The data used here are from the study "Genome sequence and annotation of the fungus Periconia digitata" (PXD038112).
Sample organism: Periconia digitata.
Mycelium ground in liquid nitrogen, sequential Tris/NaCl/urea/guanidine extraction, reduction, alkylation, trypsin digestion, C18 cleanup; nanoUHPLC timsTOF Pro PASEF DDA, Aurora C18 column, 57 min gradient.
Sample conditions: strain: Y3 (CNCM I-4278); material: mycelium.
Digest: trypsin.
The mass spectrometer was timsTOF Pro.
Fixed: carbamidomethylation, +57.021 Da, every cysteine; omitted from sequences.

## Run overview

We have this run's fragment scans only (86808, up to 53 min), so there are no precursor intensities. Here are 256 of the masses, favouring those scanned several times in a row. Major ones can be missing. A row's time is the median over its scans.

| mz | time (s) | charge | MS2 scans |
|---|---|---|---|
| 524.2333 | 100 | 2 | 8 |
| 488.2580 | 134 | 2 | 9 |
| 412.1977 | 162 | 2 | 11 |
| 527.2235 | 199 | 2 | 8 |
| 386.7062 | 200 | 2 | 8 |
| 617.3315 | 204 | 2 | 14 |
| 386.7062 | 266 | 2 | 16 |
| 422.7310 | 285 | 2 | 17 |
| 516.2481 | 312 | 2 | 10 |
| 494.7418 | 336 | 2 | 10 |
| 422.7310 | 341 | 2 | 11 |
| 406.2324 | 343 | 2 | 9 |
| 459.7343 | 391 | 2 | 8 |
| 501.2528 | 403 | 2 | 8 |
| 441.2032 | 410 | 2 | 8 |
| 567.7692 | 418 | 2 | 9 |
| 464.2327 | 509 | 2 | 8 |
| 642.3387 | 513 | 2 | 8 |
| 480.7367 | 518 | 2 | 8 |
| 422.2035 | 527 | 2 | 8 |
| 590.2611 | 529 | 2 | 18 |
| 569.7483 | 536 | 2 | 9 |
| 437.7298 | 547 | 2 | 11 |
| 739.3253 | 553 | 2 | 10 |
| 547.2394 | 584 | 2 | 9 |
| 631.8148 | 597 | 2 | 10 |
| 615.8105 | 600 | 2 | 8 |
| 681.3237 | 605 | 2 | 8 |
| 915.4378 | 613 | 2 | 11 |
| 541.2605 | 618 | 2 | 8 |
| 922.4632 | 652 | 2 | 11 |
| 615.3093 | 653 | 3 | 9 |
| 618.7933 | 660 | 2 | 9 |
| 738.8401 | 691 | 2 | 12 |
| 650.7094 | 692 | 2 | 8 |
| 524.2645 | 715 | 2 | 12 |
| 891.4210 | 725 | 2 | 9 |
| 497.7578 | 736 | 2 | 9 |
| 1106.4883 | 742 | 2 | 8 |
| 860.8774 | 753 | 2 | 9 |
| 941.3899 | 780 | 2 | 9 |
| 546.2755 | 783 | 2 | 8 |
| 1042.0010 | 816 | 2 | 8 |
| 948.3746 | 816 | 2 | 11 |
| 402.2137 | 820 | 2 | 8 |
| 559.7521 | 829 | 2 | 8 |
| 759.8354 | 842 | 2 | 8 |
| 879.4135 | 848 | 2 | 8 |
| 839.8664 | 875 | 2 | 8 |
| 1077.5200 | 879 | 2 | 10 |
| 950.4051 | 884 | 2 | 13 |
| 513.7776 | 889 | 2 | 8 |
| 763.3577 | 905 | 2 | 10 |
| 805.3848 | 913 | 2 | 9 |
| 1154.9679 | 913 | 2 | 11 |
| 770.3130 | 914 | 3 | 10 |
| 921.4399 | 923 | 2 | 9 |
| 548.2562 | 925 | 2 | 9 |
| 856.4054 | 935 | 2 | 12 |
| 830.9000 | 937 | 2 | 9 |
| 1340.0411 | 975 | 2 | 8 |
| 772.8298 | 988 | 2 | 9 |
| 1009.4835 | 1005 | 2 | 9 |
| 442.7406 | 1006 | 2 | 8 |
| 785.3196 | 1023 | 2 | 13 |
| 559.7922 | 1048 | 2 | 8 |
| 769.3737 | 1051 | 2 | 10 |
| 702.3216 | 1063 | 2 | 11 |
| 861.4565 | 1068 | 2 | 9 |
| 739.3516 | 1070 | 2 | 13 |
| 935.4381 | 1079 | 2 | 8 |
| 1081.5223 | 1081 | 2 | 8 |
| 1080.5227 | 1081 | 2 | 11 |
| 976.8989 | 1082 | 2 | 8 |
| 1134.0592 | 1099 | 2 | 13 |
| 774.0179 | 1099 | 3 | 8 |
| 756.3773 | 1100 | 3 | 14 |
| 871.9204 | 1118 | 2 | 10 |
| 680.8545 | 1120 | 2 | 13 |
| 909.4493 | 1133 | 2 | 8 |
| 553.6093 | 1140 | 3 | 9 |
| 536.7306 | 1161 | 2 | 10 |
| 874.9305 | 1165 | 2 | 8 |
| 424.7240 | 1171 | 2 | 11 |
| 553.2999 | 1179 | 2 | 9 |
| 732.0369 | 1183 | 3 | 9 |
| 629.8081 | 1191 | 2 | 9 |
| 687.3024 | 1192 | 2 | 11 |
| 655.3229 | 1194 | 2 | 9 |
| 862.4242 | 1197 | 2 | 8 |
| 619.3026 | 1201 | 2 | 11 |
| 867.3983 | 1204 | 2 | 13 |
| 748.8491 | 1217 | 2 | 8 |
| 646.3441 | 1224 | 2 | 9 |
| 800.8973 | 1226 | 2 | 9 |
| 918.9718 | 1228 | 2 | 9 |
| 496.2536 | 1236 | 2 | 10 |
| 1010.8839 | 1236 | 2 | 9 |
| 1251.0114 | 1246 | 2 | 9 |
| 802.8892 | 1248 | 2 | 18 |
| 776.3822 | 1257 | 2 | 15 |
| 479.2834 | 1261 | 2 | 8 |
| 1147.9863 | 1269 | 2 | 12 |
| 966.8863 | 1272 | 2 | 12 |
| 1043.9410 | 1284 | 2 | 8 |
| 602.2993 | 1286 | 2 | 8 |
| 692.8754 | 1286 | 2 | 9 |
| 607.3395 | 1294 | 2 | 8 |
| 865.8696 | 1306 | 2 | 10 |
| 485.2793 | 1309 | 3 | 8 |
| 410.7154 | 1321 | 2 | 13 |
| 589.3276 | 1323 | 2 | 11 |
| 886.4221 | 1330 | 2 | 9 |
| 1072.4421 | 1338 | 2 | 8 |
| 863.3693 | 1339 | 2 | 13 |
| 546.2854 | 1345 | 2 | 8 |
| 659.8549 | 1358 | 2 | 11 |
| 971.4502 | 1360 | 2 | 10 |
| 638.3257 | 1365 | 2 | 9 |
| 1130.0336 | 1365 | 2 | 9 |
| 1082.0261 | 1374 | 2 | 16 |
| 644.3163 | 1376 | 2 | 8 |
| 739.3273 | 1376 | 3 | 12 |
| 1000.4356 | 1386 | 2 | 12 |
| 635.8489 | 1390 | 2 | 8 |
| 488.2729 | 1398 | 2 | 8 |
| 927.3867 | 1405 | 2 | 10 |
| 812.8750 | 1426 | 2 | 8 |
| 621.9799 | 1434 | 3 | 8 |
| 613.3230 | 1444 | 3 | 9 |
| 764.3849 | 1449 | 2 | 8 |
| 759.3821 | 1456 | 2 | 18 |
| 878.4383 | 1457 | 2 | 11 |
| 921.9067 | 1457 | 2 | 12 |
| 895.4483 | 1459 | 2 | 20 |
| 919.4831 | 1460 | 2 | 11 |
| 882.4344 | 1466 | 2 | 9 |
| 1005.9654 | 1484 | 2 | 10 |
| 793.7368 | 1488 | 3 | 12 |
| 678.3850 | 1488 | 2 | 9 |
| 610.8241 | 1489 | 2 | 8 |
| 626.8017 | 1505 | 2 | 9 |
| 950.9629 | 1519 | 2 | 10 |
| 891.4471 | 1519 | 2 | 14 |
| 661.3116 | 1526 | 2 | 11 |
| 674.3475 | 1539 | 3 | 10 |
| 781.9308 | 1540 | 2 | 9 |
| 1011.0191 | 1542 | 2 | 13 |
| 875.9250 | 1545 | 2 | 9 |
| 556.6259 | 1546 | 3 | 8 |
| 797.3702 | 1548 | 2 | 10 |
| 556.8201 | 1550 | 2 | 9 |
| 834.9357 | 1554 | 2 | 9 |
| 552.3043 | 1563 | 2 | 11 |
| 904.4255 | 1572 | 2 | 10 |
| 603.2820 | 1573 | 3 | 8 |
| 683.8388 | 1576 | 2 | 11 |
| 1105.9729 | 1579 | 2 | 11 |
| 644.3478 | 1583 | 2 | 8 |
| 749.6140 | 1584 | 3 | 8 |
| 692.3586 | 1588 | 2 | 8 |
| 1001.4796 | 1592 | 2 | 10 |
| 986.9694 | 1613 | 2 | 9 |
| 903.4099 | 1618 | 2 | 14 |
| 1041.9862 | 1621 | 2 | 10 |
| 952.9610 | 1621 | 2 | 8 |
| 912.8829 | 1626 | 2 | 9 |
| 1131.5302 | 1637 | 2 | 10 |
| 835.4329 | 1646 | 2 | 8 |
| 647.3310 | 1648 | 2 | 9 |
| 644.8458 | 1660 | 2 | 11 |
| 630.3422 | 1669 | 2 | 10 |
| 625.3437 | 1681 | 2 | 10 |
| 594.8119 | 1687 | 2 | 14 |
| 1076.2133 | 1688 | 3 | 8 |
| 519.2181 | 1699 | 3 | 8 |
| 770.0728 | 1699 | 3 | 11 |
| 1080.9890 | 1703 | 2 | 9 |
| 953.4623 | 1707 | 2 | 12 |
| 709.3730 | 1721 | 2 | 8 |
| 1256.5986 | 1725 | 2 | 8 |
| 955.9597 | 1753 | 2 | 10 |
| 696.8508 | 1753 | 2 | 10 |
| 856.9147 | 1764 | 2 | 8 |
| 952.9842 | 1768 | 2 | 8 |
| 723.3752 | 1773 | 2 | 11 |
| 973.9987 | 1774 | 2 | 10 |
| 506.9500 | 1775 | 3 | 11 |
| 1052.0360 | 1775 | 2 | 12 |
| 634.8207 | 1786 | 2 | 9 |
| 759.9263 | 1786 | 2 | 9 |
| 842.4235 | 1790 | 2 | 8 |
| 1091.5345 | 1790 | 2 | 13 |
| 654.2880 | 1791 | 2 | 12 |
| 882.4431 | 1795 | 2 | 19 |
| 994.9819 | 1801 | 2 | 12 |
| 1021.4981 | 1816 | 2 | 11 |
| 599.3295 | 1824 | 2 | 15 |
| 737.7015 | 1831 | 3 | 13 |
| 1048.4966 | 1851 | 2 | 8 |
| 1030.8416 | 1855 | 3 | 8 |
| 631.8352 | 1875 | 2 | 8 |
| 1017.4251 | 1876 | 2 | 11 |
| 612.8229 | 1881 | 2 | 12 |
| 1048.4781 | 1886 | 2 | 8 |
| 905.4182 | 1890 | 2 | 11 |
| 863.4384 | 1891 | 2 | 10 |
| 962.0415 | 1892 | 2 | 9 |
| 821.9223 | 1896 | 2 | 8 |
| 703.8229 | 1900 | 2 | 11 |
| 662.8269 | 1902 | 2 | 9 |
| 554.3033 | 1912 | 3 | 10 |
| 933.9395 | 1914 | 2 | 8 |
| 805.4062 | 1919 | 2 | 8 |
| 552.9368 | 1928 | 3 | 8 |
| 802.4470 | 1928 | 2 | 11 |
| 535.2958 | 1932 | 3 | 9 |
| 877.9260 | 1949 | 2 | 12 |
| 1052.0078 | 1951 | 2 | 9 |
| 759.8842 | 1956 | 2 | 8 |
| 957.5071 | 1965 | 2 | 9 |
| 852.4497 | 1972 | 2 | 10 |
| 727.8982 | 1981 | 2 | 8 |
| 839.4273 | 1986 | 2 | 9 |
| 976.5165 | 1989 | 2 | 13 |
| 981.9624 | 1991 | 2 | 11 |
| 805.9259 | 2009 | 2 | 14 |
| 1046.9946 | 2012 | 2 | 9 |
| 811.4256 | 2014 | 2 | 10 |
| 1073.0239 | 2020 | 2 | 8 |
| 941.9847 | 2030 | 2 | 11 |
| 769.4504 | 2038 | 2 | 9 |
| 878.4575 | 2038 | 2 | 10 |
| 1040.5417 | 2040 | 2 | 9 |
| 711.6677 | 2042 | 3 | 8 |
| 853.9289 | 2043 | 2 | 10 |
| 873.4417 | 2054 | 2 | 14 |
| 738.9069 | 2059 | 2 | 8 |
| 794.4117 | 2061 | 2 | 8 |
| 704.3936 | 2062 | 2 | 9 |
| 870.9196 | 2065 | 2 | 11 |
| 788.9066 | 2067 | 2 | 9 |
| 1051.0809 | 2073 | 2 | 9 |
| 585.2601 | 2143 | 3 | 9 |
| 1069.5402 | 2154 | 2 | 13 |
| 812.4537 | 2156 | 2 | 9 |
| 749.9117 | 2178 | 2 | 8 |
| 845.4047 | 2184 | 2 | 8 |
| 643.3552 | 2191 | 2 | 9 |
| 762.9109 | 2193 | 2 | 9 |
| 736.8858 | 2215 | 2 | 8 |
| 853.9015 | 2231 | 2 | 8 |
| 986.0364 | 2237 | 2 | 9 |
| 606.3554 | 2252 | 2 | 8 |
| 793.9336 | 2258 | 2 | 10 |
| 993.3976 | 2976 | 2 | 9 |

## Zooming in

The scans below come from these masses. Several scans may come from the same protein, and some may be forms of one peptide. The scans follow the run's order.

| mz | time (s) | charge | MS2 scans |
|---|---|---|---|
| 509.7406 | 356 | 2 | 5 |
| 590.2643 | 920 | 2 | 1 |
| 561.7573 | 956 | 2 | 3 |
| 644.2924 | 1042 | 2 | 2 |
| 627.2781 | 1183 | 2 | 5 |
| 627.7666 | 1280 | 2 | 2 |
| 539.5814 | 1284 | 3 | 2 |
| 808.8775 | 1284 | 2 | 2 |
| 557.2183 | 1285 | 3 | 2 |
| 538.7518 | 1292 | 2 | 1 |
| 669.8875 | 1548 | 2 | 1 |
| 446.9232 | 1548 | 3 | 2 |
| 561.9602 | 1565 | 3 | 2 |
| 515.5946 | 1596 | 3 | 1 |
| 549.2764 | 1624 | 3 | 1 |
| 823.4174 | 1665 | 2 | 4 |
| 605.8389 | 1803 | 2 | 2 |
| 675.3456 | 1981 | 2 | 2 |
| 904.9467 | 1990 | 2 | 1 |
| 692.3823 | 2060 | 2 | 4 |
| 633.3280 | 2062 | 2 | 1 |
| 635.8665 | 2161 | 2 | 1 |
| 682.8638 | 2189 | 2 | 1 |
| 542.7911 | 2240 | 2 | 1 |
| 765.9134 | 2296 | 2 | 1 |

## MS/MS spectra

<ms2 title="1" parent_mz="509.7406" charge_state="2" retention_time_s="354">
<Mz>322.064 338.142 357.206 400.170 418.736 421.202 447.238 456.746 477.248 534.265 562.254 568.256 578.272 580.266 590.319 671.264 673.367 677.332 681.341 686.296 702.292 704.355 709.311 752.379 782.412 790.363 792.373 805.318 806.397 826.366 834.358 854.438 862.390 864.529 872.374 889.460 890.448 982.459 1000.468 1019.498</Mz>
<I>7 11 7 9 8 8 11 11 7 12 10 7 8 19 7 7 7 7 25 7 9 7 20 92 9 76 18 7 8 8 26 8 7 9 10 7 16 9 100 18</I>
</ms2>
Peak identities:
338.14: b3
421.20: y3-18
562.25: b5-18
568.26: y4
580.27: b5
681.34: y5
709.31: b6
752.38: y6
872.37: b7
Shortlist:
  EHALEEYK | almost certain, 99%
Source protein: AAA+ ATPase domain-containing protein (PDIGIT_LOCUS14798, A0A9W4XRI9)

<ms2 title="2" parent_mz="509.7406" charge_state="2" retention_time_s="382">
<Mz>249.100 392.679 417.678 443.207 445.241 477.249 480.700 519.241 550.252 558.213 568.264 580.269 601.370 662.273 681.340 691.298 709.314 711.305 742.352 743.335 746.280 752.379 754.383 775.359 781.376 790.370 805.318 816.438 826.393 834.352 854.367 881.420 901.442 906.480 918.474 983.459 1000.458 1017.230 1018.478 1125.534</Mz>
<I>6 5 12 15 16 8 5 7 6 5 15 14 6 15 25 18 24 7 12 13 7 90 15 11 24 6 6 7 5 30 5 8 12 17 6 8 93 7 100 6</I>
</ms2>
Same precursor as scan 1 and at about the same time. Recurring here: scan 1's b5, b6, y4, y5 and y6.
Peak identities:
249.10: b2-18
550.25: y4-18
568.26: y4
580.27: b5
681.34: y5
691.30: b6-18
709.31: b6
752.38: y6
854.37: b7-18
1018.48: precursor
Shortlist:
  EHALEEYK | almost certain, 99%
Source protein: AAA+ ATPase domain-containing protein (PDIGIT_LOCUS14798, A0A9W4XRI9)

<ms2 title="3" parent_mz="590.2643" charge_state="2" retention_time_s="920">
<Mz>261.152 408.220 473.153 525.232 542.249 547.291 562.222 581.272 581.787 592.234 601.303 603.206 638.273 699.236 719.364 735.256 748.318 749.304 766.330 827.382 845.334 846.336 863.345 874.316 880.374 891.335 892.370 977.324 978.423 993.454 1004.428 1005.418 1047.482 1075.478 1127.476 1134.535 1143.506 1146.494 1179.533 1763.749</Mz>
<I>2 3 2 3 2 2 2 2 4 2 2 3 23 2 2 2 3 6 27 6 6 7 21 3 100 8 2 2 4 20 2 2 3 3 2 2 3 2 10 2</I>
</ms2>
Peak identities:
261.15: y2
408.22: y3
525.23: b5-17
542.25: b5
638.27: y5
748.32: y6-18
749.30: y6-17
766.33: y6
863.35: y7-17
880.37: y7
993.45: y8
Shortlist:
  DAINQDDFNK | almost certain, 99%
Source protein: AAA+ ATPase domain-containing protein (PDIGIT_LOCUS14798, A0A9W4XRI9)

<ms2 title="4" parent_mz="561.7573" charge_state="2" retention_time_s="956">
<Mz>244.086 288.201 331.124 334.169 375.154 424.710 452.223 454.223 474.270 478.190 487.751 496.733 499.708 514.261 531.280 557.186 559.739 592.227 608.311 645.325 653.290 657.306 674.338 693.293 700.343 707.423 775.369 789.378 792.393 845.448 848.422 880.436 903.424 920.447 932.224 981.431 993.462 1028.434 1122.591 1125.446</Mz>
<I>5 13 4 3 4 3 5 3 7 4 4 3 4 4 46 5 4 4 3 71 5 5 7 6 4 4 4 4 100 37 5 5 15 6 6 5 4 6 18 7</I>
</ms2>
Peak identities:
288.20: y2
331.12: b3
452.22: y8-17(2+)
474.27: y4
478.19: b4
514.26: y5-17
531.28: y5
592.23: b5
645.33: y6
775.37: y7-17
792.39: y7
903.42: y8-17
920.45: y8
Shortlist:
  SDQFNGADLR | almost certain, 99%
Source protein: AAA+ ATPase domain-containing protein (PDIGIT_LOCUS14798, A0A9W4XRI9)

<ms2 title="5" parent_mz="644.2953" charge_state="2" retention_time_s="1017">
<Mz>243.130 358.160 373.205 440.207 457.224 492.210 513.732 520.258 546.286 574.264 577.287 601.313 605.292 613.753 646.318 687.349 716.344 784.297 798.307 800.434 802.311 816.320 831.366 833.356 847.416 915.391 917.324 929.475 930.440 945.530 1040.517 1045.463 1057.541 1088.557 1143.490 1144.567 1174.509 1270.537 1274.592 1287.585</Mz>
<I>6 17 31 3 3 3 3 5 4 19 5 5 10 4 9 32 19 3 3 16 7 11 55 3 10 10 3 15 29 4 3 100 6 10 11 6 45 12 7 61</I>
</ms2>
Peak identities:
243.13: b2
358.16: b3
373.21: y3
457.22: b4
601.31: y5
716.34: y6
798.31: b7-18
816.32: b7
831.37: y7
915.39: b8
930.44: y8
1045.46: y9
1174.51: y10
1287.59: precursor
Shortlist:
  IEDVDDEVPEK | almost certain, 99%
Source protein: 60S ribosomal subunit assembly/export protein LOC1 (PDIGIT_LOCUS4013, A0A9W4XGG1)

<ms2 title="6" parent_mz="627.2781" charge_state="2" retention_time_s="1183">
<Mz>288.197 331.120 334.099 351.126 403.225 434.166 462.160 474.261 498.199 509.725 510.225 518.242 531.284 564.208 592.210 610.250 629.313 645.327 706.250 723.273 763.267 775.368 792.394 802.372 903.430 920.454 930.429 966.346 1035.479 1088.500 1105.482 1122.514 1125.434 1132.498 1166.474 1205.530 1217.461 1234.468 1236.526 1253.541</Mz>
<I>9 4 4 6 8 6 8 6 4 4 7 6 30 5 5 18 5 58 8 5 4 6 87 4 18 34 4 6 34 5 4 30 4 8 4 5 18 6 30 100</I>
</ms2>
Against scan 4, this peptide measures about 131.04 Da heavier. The peaks in common include scan 4's y2, y4, y5, y6, y7 and y8. Shifted by that mass: that scan's b3 to 462.16 (b4 here), b5 to 723.27 (b6 here).
Peak identities:
288.20: y2
331.12: int(SDQ)
334.10: b3
403.23: y3
434.17: a4
462.16: b4
474.26: y4
509.73: y9-17(2+)
518.24: y9(2+)
531.28: y5
592.21: b5-17
645.33: y6
706.25: b6-17
723.27: b6
763.27: b7-17
775.37: y7-17
792.39: y7
903.43: y8-17
920.45: y8
966.35: b9
1035.48: y9
1105.48: y10-17
1122.51: y10
1253.54: precursor
Shortlist:
  MSDQFNGADLR | almost certain, 99%
Source protein: AAA+ ATPase domain-containing protein (PDIGIT_LOCUS14798, A0A9W4XRI9)

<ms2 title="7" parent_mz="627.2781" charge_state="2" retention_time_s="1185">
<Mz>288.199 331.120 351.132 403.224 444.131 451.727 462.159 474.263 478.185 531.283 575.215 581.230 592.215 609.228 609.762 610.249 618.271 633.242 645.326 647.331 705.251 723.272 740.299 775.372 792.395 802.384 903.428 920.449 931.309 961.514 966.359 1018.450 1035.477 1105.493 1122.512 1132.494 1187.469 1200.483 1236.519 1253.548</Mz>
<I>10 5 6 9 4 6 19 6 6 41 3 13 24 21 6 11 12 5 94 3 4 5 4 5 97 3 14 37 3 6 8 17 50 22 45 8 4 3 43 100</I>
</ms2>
The same precursor as scan 6 and at about the same time. The peaks in common include scan 6's y3, y4, y5, y6, y7, y8, y9 and y10.
Peak identities:
288.20: y2
331.12: int(SDQ)
403.22: y3
451.73: y8-18(2+)
462.16: b4
474.26: y4
531.28: y5
581.23: a5
609.23: b5
618.27: precursor-18(2+)
645.33: y6
705.25: b6-18
723.27: b6
775.37: y7-17
792.40: y7
903.43: y8-17
920.45: y8
966.36: b9
1018.45: y9-17
1035.48: y9
1105.49: y10-17
1122.51: y10
1253.55: precursor
Shortlist:
  MSDQFNGADLR | almost certain, 99%
Source protein: AAA+ ATPase domain-containing protein (PDIGIT_LOCUS14798, A0A9W4XRI9)

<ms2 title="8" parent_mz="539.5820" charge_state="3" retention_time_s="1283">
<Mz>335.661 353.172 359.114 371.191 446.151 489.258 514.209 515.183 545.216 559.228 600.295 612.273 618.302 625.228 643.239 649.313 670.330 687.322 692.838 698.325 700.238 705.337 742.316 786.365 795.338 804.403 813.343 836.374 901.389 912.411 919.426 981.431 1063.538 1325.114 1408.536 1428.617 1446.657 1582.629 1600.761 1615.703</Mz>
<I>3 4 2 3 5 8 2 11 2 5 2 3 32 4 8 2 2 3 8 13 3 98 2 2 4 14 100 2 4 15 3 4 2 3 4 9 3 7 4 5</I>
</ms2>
Peak identities:
353.17: y6(2+)
359.11: int(EDN)
446.15: int(SEDN)
489.26: y4
515.18: int(HDFD)
600.30: y5-18
618.30: y5
687.32: y6-18
698.33: b6
705.34: y6
795.34: b7-18
804.40: y7
813.34: b7
912.41: b8
919.43: y8
981.43: b9-18
1428.62: y12-18
1446.66: y12
Shortlist:
  GLQHDFDVSEDNIK | highly likely, 90%
Source protein: AAA+ ATPase domain-containing protein (PDIGIT_LOCUS14798, A0A9W4XRI9)

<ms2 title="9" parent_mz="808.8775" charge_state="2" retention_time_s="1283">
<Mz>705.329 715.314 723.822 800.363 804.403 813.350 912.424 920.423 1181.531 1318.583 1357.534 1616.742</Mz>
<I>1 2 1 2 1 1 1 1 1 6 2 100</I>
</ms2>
Same neutral mass as scan 8, at another charge and at about the same time. The peaks in common include that scan's b7, b8, y6 and y7.
Peak identities:
705.33: y6
715.31: y12-17(2+)
723.82: y12(2+)
800.36: precursor-17(2+)
804.40: y7
813.35: b7
912.42: b8
1181.53: y10
1318.58: y11
1357.53: b12
1616.74: precursor
Shortlist:
  GLQHDFDVSEDNIK | highly likely, 90%
Source protein: AAA+ ATPase domain-containing protein (PDIGIT_LOCUS14798, A0A9W4XRI9)

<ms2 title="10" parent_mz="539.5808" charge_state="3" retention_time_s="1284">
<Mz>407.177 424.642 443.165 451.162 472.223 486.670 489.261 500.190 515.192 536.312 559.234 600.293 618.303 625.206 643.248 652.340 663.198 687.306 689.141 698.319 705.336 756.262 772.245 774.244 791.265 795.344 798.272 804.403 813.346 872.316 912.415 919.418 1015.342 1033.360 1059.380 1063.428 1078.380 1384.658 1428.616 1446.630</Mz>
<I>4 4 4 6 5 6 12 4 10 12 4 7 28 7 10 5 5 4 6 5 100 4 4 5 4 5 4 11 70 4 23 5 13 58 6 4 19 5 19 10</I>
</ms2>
Same precursor as scan 8 and at about the same time. Recurring here: scan 8's b6, b7, b8, y4, y5, y6, y7 and y12.
Peak identities:
407.18: b7(2+)
489.26: y4
600.29: y5-18
618.30: y5
698.32: b6
705.34: y6
804.40: y7
813.35: b7
912.42: b8
1428.62: y12-18
1446.63: y12
Shortlist:
  GLQHDFDVSEDNIK | highly likely, 90%
Source protein: AAA+ ATPase domain-containing protein (PDIGIT_LOCUS14798, A0A9W4XRI9)

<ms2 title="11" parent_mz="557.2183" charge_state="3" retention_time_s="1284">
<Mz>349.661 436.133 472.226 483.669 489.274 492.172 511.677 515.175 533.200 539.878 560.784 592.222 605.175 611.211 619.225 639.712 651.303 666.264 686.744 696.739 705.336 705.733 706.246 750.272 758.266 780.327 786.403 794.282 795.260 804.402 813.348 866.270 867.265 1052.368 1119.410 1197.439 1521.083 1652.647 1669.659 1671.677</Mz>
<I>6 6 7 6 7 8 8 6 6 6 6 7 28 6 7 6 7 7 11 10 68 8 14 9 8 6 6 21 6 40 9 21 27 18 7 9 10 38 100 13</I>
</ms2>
Compared with scan 9, the neutral mass is about 52.89 Da heavier. Shared peaks include scan 9's y6 and y7. Shifted by that mass, divided by the ion's charge: that scan's y12(2+) to 750.27.
Peak identities:
349.66: b6(2+)
489.27: y4
639.71: b11-18(2+)
696.74: b12-18(2+)
705.34: y6
705.73: b12(2+)
750.27: y12(2+)
786.40: y7-18
804.40: y7
866.27: b7
1052.37: b9
1119.41: y9
1669.66: precursor
Shortlist:
  GLQHDFDVSEDNIK + an iron(III) ion in place of three protons (+52.911 Da) (site open) | highly likely, 90%
Source protein: AAA+ ATPase domain-containing protein (PDIGIT_LOCUS14798, A0A9W4XRI9)

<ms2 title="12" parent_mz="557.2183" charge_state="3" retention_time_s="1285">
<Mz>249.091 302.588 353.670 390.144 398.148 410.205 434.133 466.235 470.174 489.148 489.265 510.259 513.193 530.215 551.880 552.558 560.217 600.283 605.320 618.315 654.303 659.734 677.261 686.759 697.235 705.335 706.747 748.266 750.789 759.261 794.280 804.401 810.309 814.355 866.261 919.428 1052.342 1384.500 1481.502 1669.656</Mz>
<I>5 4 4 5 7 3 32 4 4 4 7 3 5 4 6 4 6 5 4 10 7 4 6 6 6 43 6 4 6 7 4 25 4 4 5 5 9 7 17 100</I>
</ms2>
Peak identities:
302.59: b5(2+)
489.27: y4
618.32: y5
677.26: y11-18(2+)
697.24: b12-17(2+)
705.34: y6
804.40: y7
866.26: b7
919.43: y8
1669.66: precursor
Shortlist:
  GLQHDFDVSEDNIK with an iron(III) ion in place of three protons (+52.911 Da); the site is not settled | about even, 40%
  other | about even, 60%
Source protein: AAA+ ATPase domain-containing protein (PDIGIT_LOCUS14798, A0A9W4XRI9), if the peptide is right

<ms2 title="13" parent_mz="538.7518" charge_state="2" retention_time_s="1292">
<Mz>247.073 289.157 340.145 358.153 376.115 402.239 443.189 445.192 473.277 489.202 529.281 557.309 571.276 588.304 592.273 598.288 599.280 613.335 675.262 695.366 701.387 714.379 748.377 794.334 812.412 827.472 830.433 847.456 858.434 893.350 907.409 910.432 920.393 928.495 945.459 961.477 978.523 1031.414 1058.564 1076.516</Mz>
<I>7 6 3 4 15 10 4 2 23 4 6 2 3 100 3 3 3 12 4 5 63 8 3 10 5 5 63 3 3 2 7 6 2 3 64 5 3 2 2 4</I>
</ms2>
Peak identities:
247.07: b2
289.16: y3
376.12: b3
402.24: y4
473.28: y5
489.20: b4
571.28: y6-17
588.30: y6
675.26: b6
701.39: y7
812.41: y8-18
830.43: y8
945.46: y9
Shortlist:
  MDEIDAIGGR | almost certain, 99%
Source protein: AAA+ ATPase domain-containing protein (PDIGIT_LOCUS14798, A0A9W4XRI9)

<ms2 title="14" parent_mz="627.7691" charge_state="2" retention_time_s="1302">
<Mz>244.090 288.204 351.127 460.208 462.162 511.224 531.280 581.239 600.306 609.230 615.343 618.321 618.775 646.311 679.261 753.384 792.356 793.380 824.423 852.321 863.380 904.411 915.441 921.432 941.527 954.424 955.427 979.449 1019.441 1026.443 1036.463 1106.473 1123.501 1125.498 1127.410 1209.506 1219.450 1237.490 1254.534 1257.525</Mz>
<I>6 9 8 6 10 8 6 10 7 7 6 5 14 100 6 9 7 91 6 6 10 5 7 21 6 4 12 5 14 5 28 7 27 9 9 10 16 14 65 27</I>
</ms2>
Compared with scan 6, the neutral mass is about 0.98 Da heavier. The peaks in common include that scan's b4, y2 and y5. Shifted by that mass: scan 6's y6 to 646.31, y7 to 793.38, y8 to 921.43, y9 to 1036.46, y10 to 1123.50.
Peak identities:
244.09: int(DQ)
288.20: y2
462.16: b4
531.28: y5
581.24: a5
609.23: b5
618.78: precursor-18(2+)
646.31: y6
793.38: y7
852.32: b8
904.41: y8-17
921.43: y8
1019.44: y9-17
1036.46: y9
1106.47: y10-17
1123.50: y10
1254.53: precursor
Shortlist:
  MSDQFN[Deamidated]GADLR | almost certain, 98%
Source protein: AAA+ ATPase domain-containing protein (PDIGIT_LOCUS14798, A0A9W4XRI9)

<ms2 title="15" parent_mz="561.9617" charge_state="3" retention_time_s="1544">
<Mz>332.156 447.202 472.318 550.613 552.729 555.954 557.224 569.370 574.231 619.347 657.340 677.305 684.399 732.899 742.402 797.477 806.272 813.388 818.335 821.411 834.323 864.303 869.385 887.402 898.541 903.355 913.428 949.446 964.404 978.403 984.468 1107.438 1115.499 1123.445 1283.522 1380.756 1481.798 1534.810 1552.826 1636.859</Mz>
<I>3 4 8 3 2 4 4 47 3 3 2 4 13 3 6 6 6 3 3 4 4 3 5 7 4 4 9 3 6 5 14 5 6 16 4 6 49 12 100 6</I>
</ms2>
Peak identities:
472.32: y4
555.95: precursor-18(3+)
569.37: y5
684.40: y6
732.90: y13-17(2+)
797.48: y7
869.39: b8-18
887.40: b8
898.54: y8
1115.50: b10
1380.76: y12
1481.80: y13
1534.81: y14-18
1552.83: y14
Shortlist:
  MATNRPDTLDPALLR | almost certain, 99%
Source protein: AAA+ ATPase domain-containing protein (PDIGIT_LOCUS14798, A0A9W4XRI9)

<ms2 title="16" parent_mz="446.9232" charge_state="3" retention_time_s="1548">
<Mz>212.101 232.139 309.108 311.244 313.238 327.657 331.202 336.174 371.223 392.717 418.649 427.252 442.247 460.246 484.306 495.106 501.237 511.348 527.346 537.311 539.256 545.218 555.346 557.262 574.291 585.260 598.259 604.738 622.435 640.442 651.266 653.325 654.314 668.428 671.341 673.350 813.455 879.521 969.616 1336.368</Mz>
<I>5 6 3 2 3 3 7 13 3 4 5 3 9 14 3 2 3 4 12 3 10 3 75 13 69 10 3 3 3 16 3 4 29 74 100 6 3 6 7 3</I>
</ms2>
Peak identities:
212.10: int(PN)
232.14: y2
327.66: y6-17(2+)
331.20: y3
336.17: y6(2+)
371.22: b3
392.72: y7(2+)
427.25: int(IEIA)
460.25: y4
484.31: b4
555.35: b5
557.26: y5-17
574.29: y5
653.33: y6-18
654.31: y6-17
668.43: b6
671.34: y6
879.52: b8
Shortlist:
  KIEIALPNEVGR | almost certain, 99%
Source protein: AAA+ ATPase domain-containing protein (PDIGIT_LOCUS14798, A0A9W4XRI9)

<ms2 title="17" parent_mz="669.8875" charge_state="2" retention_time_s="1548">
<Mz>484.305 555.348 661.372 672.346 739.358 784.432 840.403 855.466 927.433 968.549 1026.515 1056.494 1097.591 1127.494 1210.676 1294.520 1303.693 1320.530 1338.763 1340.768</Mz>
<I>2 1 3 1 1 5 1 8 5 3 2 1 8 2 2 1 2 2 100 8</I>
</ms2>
Peak identities:
555.35: b5
661.37: precursor-17(2+)
784.43: y7
855.47: y8
968.55: y9
1097.59: y10
1210.68: y11
1338.76: precursor
Shortlist:
  KIEIALPNEVGR | highly likely, 90%
Source protein: AAA+ ATPase domain-containing protein (PDIGIT_LOCUS14798, A0A9W4XRI9)

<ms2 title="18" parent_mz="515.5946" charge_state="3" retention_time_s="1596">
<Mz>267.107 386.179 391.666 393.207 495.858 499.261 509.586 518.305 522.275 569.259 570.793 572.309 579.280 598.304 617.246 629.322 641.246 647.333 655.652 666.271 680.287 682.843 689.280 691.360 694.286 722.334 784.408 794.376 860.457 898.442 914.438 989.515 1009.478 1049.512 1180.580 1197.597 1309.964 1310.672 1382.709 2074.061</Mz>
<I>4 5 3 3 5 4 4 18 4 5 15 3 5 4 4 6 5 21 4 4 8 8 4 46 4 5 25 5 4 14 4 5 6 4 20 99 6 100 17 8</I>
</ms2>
Peak identities:
267.11: int(HE)
518.31: b5
570.79: y9(2+)
629.32: b6-18
647.33: b6
682.84: y12-17(2+)
691.36: y12(2+)
784.41: y6
898.44: b8
1009.48: b9-18
1180.58: y10-17
1197.60: y10
1310.67: y11
Shortlist:
  YAIGLENHEPVFR | almost certain, 99%
Source protein: MRH domain-containing protein (PDIGIT_LOCUS4121, A0A9W4XJT2)

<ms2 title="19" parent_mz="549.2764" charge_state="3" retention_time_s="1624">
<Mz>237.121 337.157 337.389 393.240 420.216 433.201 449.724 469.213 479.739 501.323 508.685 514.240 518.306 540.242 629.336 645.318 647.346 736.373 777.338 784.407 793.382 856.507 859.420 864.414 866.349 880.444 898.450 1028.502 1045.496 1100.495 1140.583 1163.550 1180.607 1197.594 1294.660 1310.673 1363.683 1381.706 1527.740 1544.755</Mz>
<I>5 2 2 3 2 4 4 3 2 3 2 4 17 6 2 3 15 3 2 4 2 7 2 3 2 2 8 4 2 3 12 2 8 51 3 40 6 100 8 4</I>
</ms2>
Compared with scan 18, the neutral mass is about 101.05 Da heavier. Shared peaks include scan 18's y6, y10 and y11.
Peak identities:
237.12: a2
449.72: y7(2+)
514.24: y8(2+)
518.31: y4
629.34: y5-18
647.35: y5
736.37: b13(2+)
784.41: y6
880.44: y7-18
898.45: y7
1140.58: y9
1197.59: y10
1310.67: y11
1363.68: y12-18
1381.71: y12
1527.74: y13-17
1544.76: y13
Shortlist:
  TYAIGLENHEPVFR | almost certain, 99%
Source protein: MRH domain-containing protein (PDIGIT_LOCUS4121, A0A9W4XJT2)

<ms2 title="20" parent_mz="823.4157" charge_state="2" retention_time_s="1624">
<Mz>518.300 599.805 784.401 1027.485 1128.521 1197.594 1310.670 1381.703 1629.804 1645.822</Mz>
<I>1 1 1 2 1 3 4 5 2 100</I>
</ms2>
The same neutral mass as scan 19, in a different charge state and at about the same time. Shared peaks include scan 19's y4, y6, y10, y11 and y12.
Peak identities:
518.30: y4
784.40: y6
1027.49: y8
1128.52: b10
1197.59: y10
1310.67: y11
1381.70: y12
1645.82: precursor
Shortlist:
  TYAIGLENHEPVFR | highly likely, 90%
Source protein: MRH domain-containing protein (PDIGIT_LOCUS4121, A0A9W4XJT2)

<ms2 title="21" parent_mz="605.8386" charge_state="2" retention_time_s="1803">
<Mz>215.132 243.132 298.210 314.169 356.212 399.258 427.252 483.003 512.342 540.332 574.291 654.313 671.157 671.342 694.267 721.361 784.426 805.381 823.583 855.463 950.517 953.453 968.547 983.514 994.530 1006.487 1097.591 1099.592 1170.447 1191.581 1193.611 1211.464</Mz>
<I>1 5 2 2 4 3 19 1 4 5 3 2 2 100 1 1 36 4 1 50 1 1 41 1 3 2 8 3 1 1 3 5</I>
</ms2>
Compared with scan 16, the neutral mass is about 128.09 Da lighter. The peaks in common include that scan's y5 and y6. Moved by the same mass: that scan's b3 to 243.13 (b2 here), b4 to 356.21 (b3 here), b5 to 427.25 (b4 here), b6 to 540.33 (b5 here).
Peak identities:
243.13: b2
298.21: int(IAL)
314.17: int(EIA)
356.21: b3
399.26: a4
427.25: b4
512.34: a5
540.33: b5
574.29: y5
654.31: y6-17
671.34: y6
784.43: y7
855.46: y8
968.55: y9
1097.59: y10
Shortlist:
  IEIALPNEVGR | almost certain, 99%
Source protein: AAA+ ATPase domain-containing protein (PDIGIT_LOCUS14798, A0A9W4XRI9)

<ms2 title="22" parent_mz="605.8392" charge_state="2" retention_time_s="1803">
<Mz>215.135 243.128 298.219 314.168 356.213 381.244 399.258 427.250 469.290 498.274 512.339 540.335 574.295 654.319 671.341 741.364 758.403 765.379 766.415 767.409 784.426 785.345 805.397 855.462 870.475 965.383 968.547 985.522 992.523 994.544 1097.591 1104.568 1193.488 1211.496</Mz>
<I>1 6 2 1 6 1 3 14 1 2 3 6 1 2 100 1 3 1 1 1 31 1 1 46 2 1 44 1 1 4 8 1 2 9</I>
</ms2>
The same precursor as scan 21 and at about the same time. Recurring here: scan 21's b4, b5, y5, y6, y7, y8, y9 and y10.
Peak identities:
215.14: a2
243.13: b2
314.17: int(EIA)
356.21: b3
399.26: a4
427.25: b4
512.34: a5
540.34: b5
574.30: y5
654.32: y6-17
671.34: y6
766.42: y7-18
784.43: y7
855.46: y8
968.55: y9
1097.59: y10
Shortlist:
  IEIALPNEVGR | almost certain, 99%
Source protein: AAA+ ATPase domain-containing protein (PDIGIT_LOCUS14798, A0A9W4XRI9)

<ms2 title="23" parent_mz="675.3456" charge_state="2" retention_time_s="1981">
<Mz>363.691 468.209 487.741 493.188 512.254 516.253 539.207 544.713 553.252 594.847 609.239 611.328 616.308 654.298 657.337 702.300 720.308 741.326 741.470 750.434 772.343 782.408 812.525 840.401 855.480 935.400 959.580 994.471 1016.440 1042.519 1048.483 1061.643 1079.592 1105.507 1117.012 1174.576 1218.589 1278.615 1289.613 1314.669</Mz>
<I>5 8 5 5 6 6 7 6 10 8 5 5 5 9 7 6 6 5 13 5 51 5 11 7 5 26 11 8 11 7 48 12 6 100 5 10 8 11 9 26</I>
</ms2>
Peak identities:
468.21: b8(2+)
553.25: b10(2+)
772.34: b7
935.40: b8
1048.48: b9
1105.51: b10
1218.59: b11
Shortlist:
  KQEAEADYIGLL | more likely than not, 65%
  other | less likely, 35%
Source protein: Peptidase M48 domain-containing protein (PDIGIT_LOCUS7420, A0A9W4UHF2), if the peptide is right

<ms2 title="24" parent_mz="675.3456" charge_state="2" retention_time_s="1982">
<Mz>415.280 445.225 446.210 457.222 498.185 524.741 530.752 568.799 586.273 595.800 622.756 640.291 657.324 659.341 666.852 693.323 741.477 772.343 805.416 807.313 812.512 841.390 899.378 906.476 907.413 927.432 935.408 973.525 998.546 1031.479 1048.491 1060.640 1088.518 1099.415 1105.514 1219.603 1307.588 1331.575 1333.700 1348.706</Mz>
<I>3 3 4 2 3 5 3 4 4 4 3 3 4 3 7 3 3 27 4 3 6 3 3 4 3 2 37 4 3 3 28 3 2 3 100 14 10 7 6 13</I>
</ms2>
Peak identities:
586.27: b5
640.29: b6-17
657.32: b6
772.34: b7
907.41: a8
935.41: b8
1048.49: b9
1105.51: b10
Shortlist:
  KQEAEADYIGLL | almost certain, 99%
Source protein: Peptidase M48 domain-containing protein (PDIGIT_LOCUS7420, A0A9W4UHF2)

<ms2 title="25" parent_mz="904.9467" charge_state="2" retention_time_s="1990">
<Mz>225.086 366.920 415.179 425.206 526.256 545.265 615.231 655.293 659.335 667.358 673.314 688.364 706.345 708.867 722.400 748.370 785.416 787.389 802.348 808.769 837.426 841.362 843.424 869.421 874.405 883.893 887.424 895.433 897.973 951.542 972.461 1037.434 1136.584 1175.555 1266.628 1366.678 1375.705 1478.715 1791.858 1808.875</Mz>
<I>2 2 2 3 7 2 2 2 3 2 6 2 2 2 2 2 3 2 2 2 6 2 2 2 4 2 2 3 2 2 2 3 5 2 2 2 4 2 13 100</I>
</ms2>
Peak identities:
425.21: b5-18
526.26: b6-18
655.29: b7-18
673.31: b7
722.40: y6
837.43: y7
841.36: b9-18
869.42: y16(2+)
972.46: b10
1136.58: y10
1366.68: y12
Shortlist:
  ASGVQTEGEIDFESIVK | highly likely, 90%
Source protein: AAA+ ATPase domain-containing protein (PDIGIT_LOCUS14798, A0A9W4XRI9)

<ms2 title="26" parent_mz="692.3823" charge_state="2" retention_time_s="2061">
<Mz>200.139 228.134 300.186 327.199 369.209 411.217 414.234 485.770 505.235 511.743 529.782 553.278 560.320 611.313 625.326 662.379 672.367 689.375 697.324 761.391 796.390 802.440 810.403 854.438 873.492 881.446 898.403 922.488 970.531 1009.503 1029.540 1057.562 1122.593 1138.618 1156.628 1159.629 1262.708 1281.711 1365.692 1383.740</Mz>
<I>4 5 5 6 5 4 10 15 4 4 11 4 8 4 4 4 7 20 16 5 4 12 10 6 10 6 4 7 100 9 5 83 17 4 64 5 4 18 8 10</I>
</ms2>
Peak identities:
200.14: a2
228.13: b2
327.20: b3
369.21: int(SPAI)
414.23: b4
485.77: y9(2+)
560.32: y5
689.38: y6
802.44: y7
873.49: y8
970.53: y9
1057.56: y10
1138.62: y11-18
1156.63: y11
Shortlist:
  NIVSPAIEAWVGK | almost certain, 99%
Source protein: Peptidase M48 domain-containing protein (PDIGIT_LOCUS7420, A0A9W4UHF2)

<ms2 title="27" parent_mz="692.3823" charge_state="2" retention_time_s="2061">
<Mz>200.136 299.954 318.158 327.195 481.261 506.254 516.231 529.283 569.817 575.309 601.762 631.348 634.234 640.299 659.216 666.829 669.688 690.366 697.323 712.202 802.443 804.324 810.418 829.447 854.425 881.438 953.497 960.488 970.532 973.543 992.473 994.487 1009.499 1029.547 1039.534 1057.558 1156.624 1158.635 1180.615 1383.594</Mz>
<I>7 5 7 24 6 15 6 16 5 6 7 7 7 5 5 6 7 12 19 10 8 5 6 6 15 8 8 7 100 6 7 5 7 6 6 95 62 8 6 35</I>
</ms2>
The same precursor as scan 26 and at about the same time. Shared peaks include scan 26's b3, y7, y9, y10 and y11.
Peak identities:
200.14: a2
327.20: b3
529.28: y10(2+)
569.82: y11-18(2+)
802.44: y7
953.50: y9-17
970.53: y9
1039.53: y10-18
1057.56: y10
1156.62: y11
1180.62: b11
Shortlist:
  NIVSPAIEAWVGK | highly likely, 90%
Source protein: Peptidase M48 domain-containing protein (PDIGIT_LOCUS7420, A0A9W4UHF2)

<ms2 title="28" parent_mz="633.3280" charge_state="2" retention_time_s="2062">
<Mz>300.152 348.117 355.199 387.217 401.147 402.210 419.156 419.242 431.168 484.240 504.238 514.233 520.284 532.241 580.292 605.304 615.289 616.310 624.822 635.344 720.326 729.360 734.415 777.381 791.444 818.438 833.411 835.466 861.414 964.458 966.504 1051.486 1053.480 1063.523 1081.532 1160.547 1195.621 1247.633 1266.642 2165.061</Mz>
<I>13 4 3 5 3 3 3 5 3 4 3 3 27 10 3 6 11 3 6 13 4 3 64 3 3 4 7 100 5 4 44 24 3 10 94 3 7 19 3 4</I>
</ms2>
Peak identities:
300.15: b3
402.21: y3-17
419.24: y3
514.23: b5-18
520.28: y4
532.24: b5
624.82: precursor-17(2+)
734.42: y6
818.44: y7-17
835.47: y7
966.50: y8
1063.52: y9-18
1081.53: y9
Shortlist:
  ALDMTTLTIMR | almost certain, 99%
Source protein: AAA+ ATPase domain-containing protein (PDIGIT_LOCUS14798, A0A9W4XRI9)

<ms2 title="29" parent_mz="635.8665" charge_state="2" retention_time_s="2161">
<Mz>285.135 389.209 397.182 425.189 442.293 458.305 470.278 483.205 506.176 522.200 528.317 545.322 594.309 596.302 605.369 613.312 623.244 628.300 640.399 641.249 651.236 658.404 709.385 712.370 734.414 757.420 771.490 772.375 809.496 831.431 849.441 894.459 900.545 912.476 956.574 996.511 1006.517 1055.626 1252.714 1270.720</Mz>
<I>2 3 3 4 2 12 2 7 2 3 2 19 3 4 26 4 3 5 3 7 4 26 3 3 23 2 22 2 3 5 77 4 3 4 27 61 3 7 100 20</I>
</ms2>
Peak identities:
470.28: y9-17(2+)
483.21: b5-17
528.32: y10(2+)
545.32: y5
596.30: b6-17
613.31: b6
640.40: y6-18
658.40: y6
709.39: b7-17
771.49: y7
894.46: b9-18
912.48: b9
956.57: y9
1055.63: y10
1270.72: precursor
Shortlist:
  QSVGQIIGEVLK | almost certain, 99%
Source protein: AAA+ ATPase domain-containing protein (PDIGIT_LOCUS14798, A0A9W4XRI9)

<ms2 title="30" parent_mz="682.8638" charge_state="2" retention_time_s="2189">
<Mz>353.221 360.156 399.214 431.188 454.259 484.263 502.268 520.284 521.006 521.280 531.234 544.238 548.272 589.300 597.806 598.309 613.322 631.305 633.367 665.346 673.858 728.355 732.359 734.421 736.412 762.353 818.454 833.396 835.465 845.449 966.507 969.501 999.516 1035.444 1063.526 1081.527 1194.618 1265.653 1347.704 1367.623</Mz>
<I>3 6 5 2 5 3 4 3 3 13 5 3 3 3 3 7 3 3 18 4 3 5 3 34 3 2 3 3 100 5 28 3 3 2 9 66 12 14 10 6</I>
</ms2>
Compared with scan 28, this peptide measures about 99.07 Da heavier. Shared peaks include scan 28's y4, y6, y7, y8 and y9. Shifted by that mass: scan 28's b3 to 399.21 (b4 here), b5 to 631.31 (b6 here).
Peak identities:
360.16: int(LDM)
399.21: b4
502.27: y4-18
520.28: y4
589.30: y10-17(2+)
597.81: y10(2+)
631.31: b6
633.37: y5
673.86: precursor-18(2+)
732.36: b7
734.42: y6
818.45: y7-17
835.47: y7
845.45: b8
966.51: y8
1063.53: y9-18
1081.53: y9
1194.62: y10
1265.65: y11
Shortlist:
  VALDMTTLTIMR | almost certain, 99%
Source protein: AAA+ ATPase domain-containing protein (PDIGIT_LOCUS14798, A0A9W4XRI9)

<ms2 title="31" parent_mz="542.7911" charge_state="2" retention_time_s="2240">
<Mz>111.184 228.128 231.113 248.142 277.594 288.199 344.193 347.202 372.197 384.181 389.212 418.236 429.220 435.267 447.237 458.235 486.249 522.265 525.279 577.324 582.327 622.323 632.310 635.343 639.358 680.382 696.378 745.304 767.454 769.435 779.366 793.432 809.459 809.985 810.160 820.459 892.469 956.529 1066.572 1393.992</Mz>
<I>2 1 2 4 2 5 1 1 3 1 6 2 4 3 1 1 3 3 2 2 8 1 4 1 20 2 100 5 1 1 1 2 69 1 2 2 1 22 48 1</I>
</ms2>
Peak identities:
248.14: a2
288.20: y2
389.21: b3
418.24: y3-17
435.27: y3
582.33: y4
622.32: y5-17
632.31: b6-18
639.36: y5
696.38: y6
779.37: b7-18
809.46: y7
892.47: b8-18
956.53: y8
Shortlist:
  QFLGGFFLR | almost certain, 99%
Source protein: Peptidase M48 domain-containing protein (PDIGIT_LOCUS7420, A0A9W4UHF2)

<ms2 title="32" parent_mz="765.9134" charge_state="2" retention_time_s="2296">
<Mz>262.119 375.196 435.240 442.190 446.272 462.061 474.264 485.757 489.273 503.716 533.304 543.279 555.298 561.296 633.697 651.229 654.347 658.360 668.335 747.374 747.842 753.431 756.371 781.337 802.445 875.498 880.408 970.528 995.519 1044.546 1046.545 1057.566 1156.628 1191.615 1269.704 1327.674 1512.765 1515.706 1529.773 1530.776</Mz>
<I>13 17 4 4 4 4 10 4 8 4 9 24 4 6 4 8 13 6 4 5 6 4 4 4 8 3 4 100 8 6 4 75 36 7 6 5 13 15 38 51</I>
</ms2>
Relative to scan 26, the neutral mass is about 147.06 Da heavier. The peaks in common include that scan's y7, y9, y10 and y11. Shifted by that mass: scan 26's b2 to 375.20 (b3 here), b3 to 474.26 (b4 here), b4 to 561.30 (b5 here).
Peak identities:
262.12: b2
375.20: b3
446.27: a4
474.26: b4
489.27: y4
533.30: a5
543.28: b5-18
561.30: b5
658.36: b6
668.34: int(PAIEAW)
802.45: y7
970.53: y9
1057.57: y10
1156.63: y11
1269.70: y12
1327.67: b12
Shortlist:
  FNIVSPAIEAWVGK | almost certain, 99%
Source protein: Peptidase M48 domain-containing protein (PDIGIT_LOCUS7420, A0A9W4UHF2)

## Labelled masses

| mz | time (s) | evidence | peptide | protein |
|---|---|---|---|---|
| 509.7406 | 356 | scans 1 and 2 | EHALEEYK | AAA+ ATPase domain-containing protein (A0A9W4XRI9) |
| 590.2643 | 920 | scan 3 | DAINQDDFNK | AAA+ ATPase domain-containing protein (A0A9W4XRI9) |
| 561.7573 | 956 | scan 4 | SDQFNGADLR | AAA+ ATPase domain-containing protein (A0A9W4XRI9) |
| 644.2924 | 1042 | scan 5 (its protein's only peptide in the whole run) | IEDVDDEVPEK | 60S ribosomal subunit assembly/export protein LOC1 (A0A9W4XGG1) (rests on one peptide) |
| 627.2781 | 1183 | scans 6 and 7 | MSDQFNGADLR | AAA+ ATPase domain-containing protein (A0A9W4XRI9) |
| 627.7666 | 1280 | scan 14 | MSDQFN[Deamidated]GADLR | AAA+ ATPase domain-containing protein (A0A9W4XRI9) |
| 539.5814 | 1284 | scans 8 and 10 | GLQHDFDVSEDNIK | AAA+ ATPase domain-containing protein (A0A9W4XRI9) |
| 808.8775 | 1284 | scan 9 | GLQHDFDVSEDNIK | AAA+ ATPase domain-containing protein (A0A9W4XRI9) |
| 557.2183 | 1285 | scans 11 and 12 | GLQHDFDVSEDNIK and an iron(III) ion in place of three protons (+52.911 Da), position not fixed by the fragments | AAA+ ATPase domain-containing protein (A0A9W4XRI9) |
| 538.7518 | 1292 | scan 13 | MDEIDAIGGR | AAA+ ATPase domain-containing protein (A0A9W4XRI9) |
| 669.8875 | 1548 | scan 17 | KIEIALPNEVGR | AAA+ ATPase domain-containing protein (A0A9W4XRI9) |
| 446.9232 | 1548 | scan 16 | KIEIALPNEVGR | AAA+ ATPase domain-containing protein (A0A9W4XRI9) |
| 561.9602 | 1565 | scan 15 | MATNRPDTLDPALLR | AAA+ ATPase domain-containing protein (A0A9W4XRI9) |
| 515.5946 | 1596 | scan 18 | YAIGLENHEPVFR | MRH domain-containing protein (A0A9W4XJT2) |
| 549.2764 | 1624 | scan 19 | TYAIGLENHEPVFR | MRH domain-containing protein (A0A9W4XJT2) |
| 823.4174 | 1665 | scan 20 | TYAIGLENHEPVFR | MRH domain-containing protein (A0A9W4XJT2) |
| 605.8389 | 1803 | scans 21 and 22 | IEIALPNEVGR | AAA+ ATPase domain-containing protein (A0A9W4XRI9) |
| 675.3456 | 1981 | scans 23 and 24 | KQEAEADYIGLL | Peptidase M48 domain-containing protein (A0A9W4UHF2) |
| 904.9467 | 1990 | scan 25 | ASGVQTEGEIDFESIVK | AAA+ ATPase domain-containing protein (A0A9W4XRI9) |
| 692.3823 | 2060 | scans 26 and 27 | NIVSPAIEAWVGK | Peptidase M48 domain-containing protein (A0A9W4UHF2) |
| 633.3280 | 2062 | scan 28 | ALDMTTLTIMR | AAA+ ATPase domain-containing protein (A0A9W4XRI9) |
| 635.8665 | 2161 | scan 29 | QSVGQIIGEVLK | AAA+ ATPase domain-containing protein (A0A9W4XRI9) |
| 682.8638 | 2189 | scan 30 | VALDMTTLTIMR | AAA+ ATPase domain-containing protein (A0A9W4XRI9) |
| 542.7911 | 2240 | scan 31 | QFLGGFFLR | Peptidase M48 domain-containing protein (A0A9W4UHF2) |
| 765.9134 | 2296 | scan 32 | FNIVSPAIEAWVGK | Peptidase M48 domain-containing protein (A0A9W4UHF2) |

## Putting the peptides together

- Scans 1, 2, 3, 4, 6, 7, 8, 9, 10, 11, 13, 14, 15, 16, 17, 21, 22, 25, 28, 29 and 30: 13 peptides of AAA+ ATPase domain-containing protein (PDIGIT_LOCUS14798, A0A9W4XRI9). These scans cover residues 10-17, 39-52, 55-66, 102-113, 236-245, 281-295, 302-313, 321-348 and 364-373 of its 393 residues. Scan 12 may belong here too.
- Scans 18, 19 and 20: 2 peptides of MRH domain-containing protein (PDIGIT_LOCUS4121, A0A9W4XJT2). These scans cover residues 118-131 of its 349 residues.
- Scans 24, 26, 27, 31 and 32: 4 peptides of Peptidase M48 domain-containing protein (PDIGIT_LOCUS7420, A0A9W4UHF2). These scans cover residues 40-48, 85-98 and 262-273 of its 357 residues. Scan 23 may belong here too.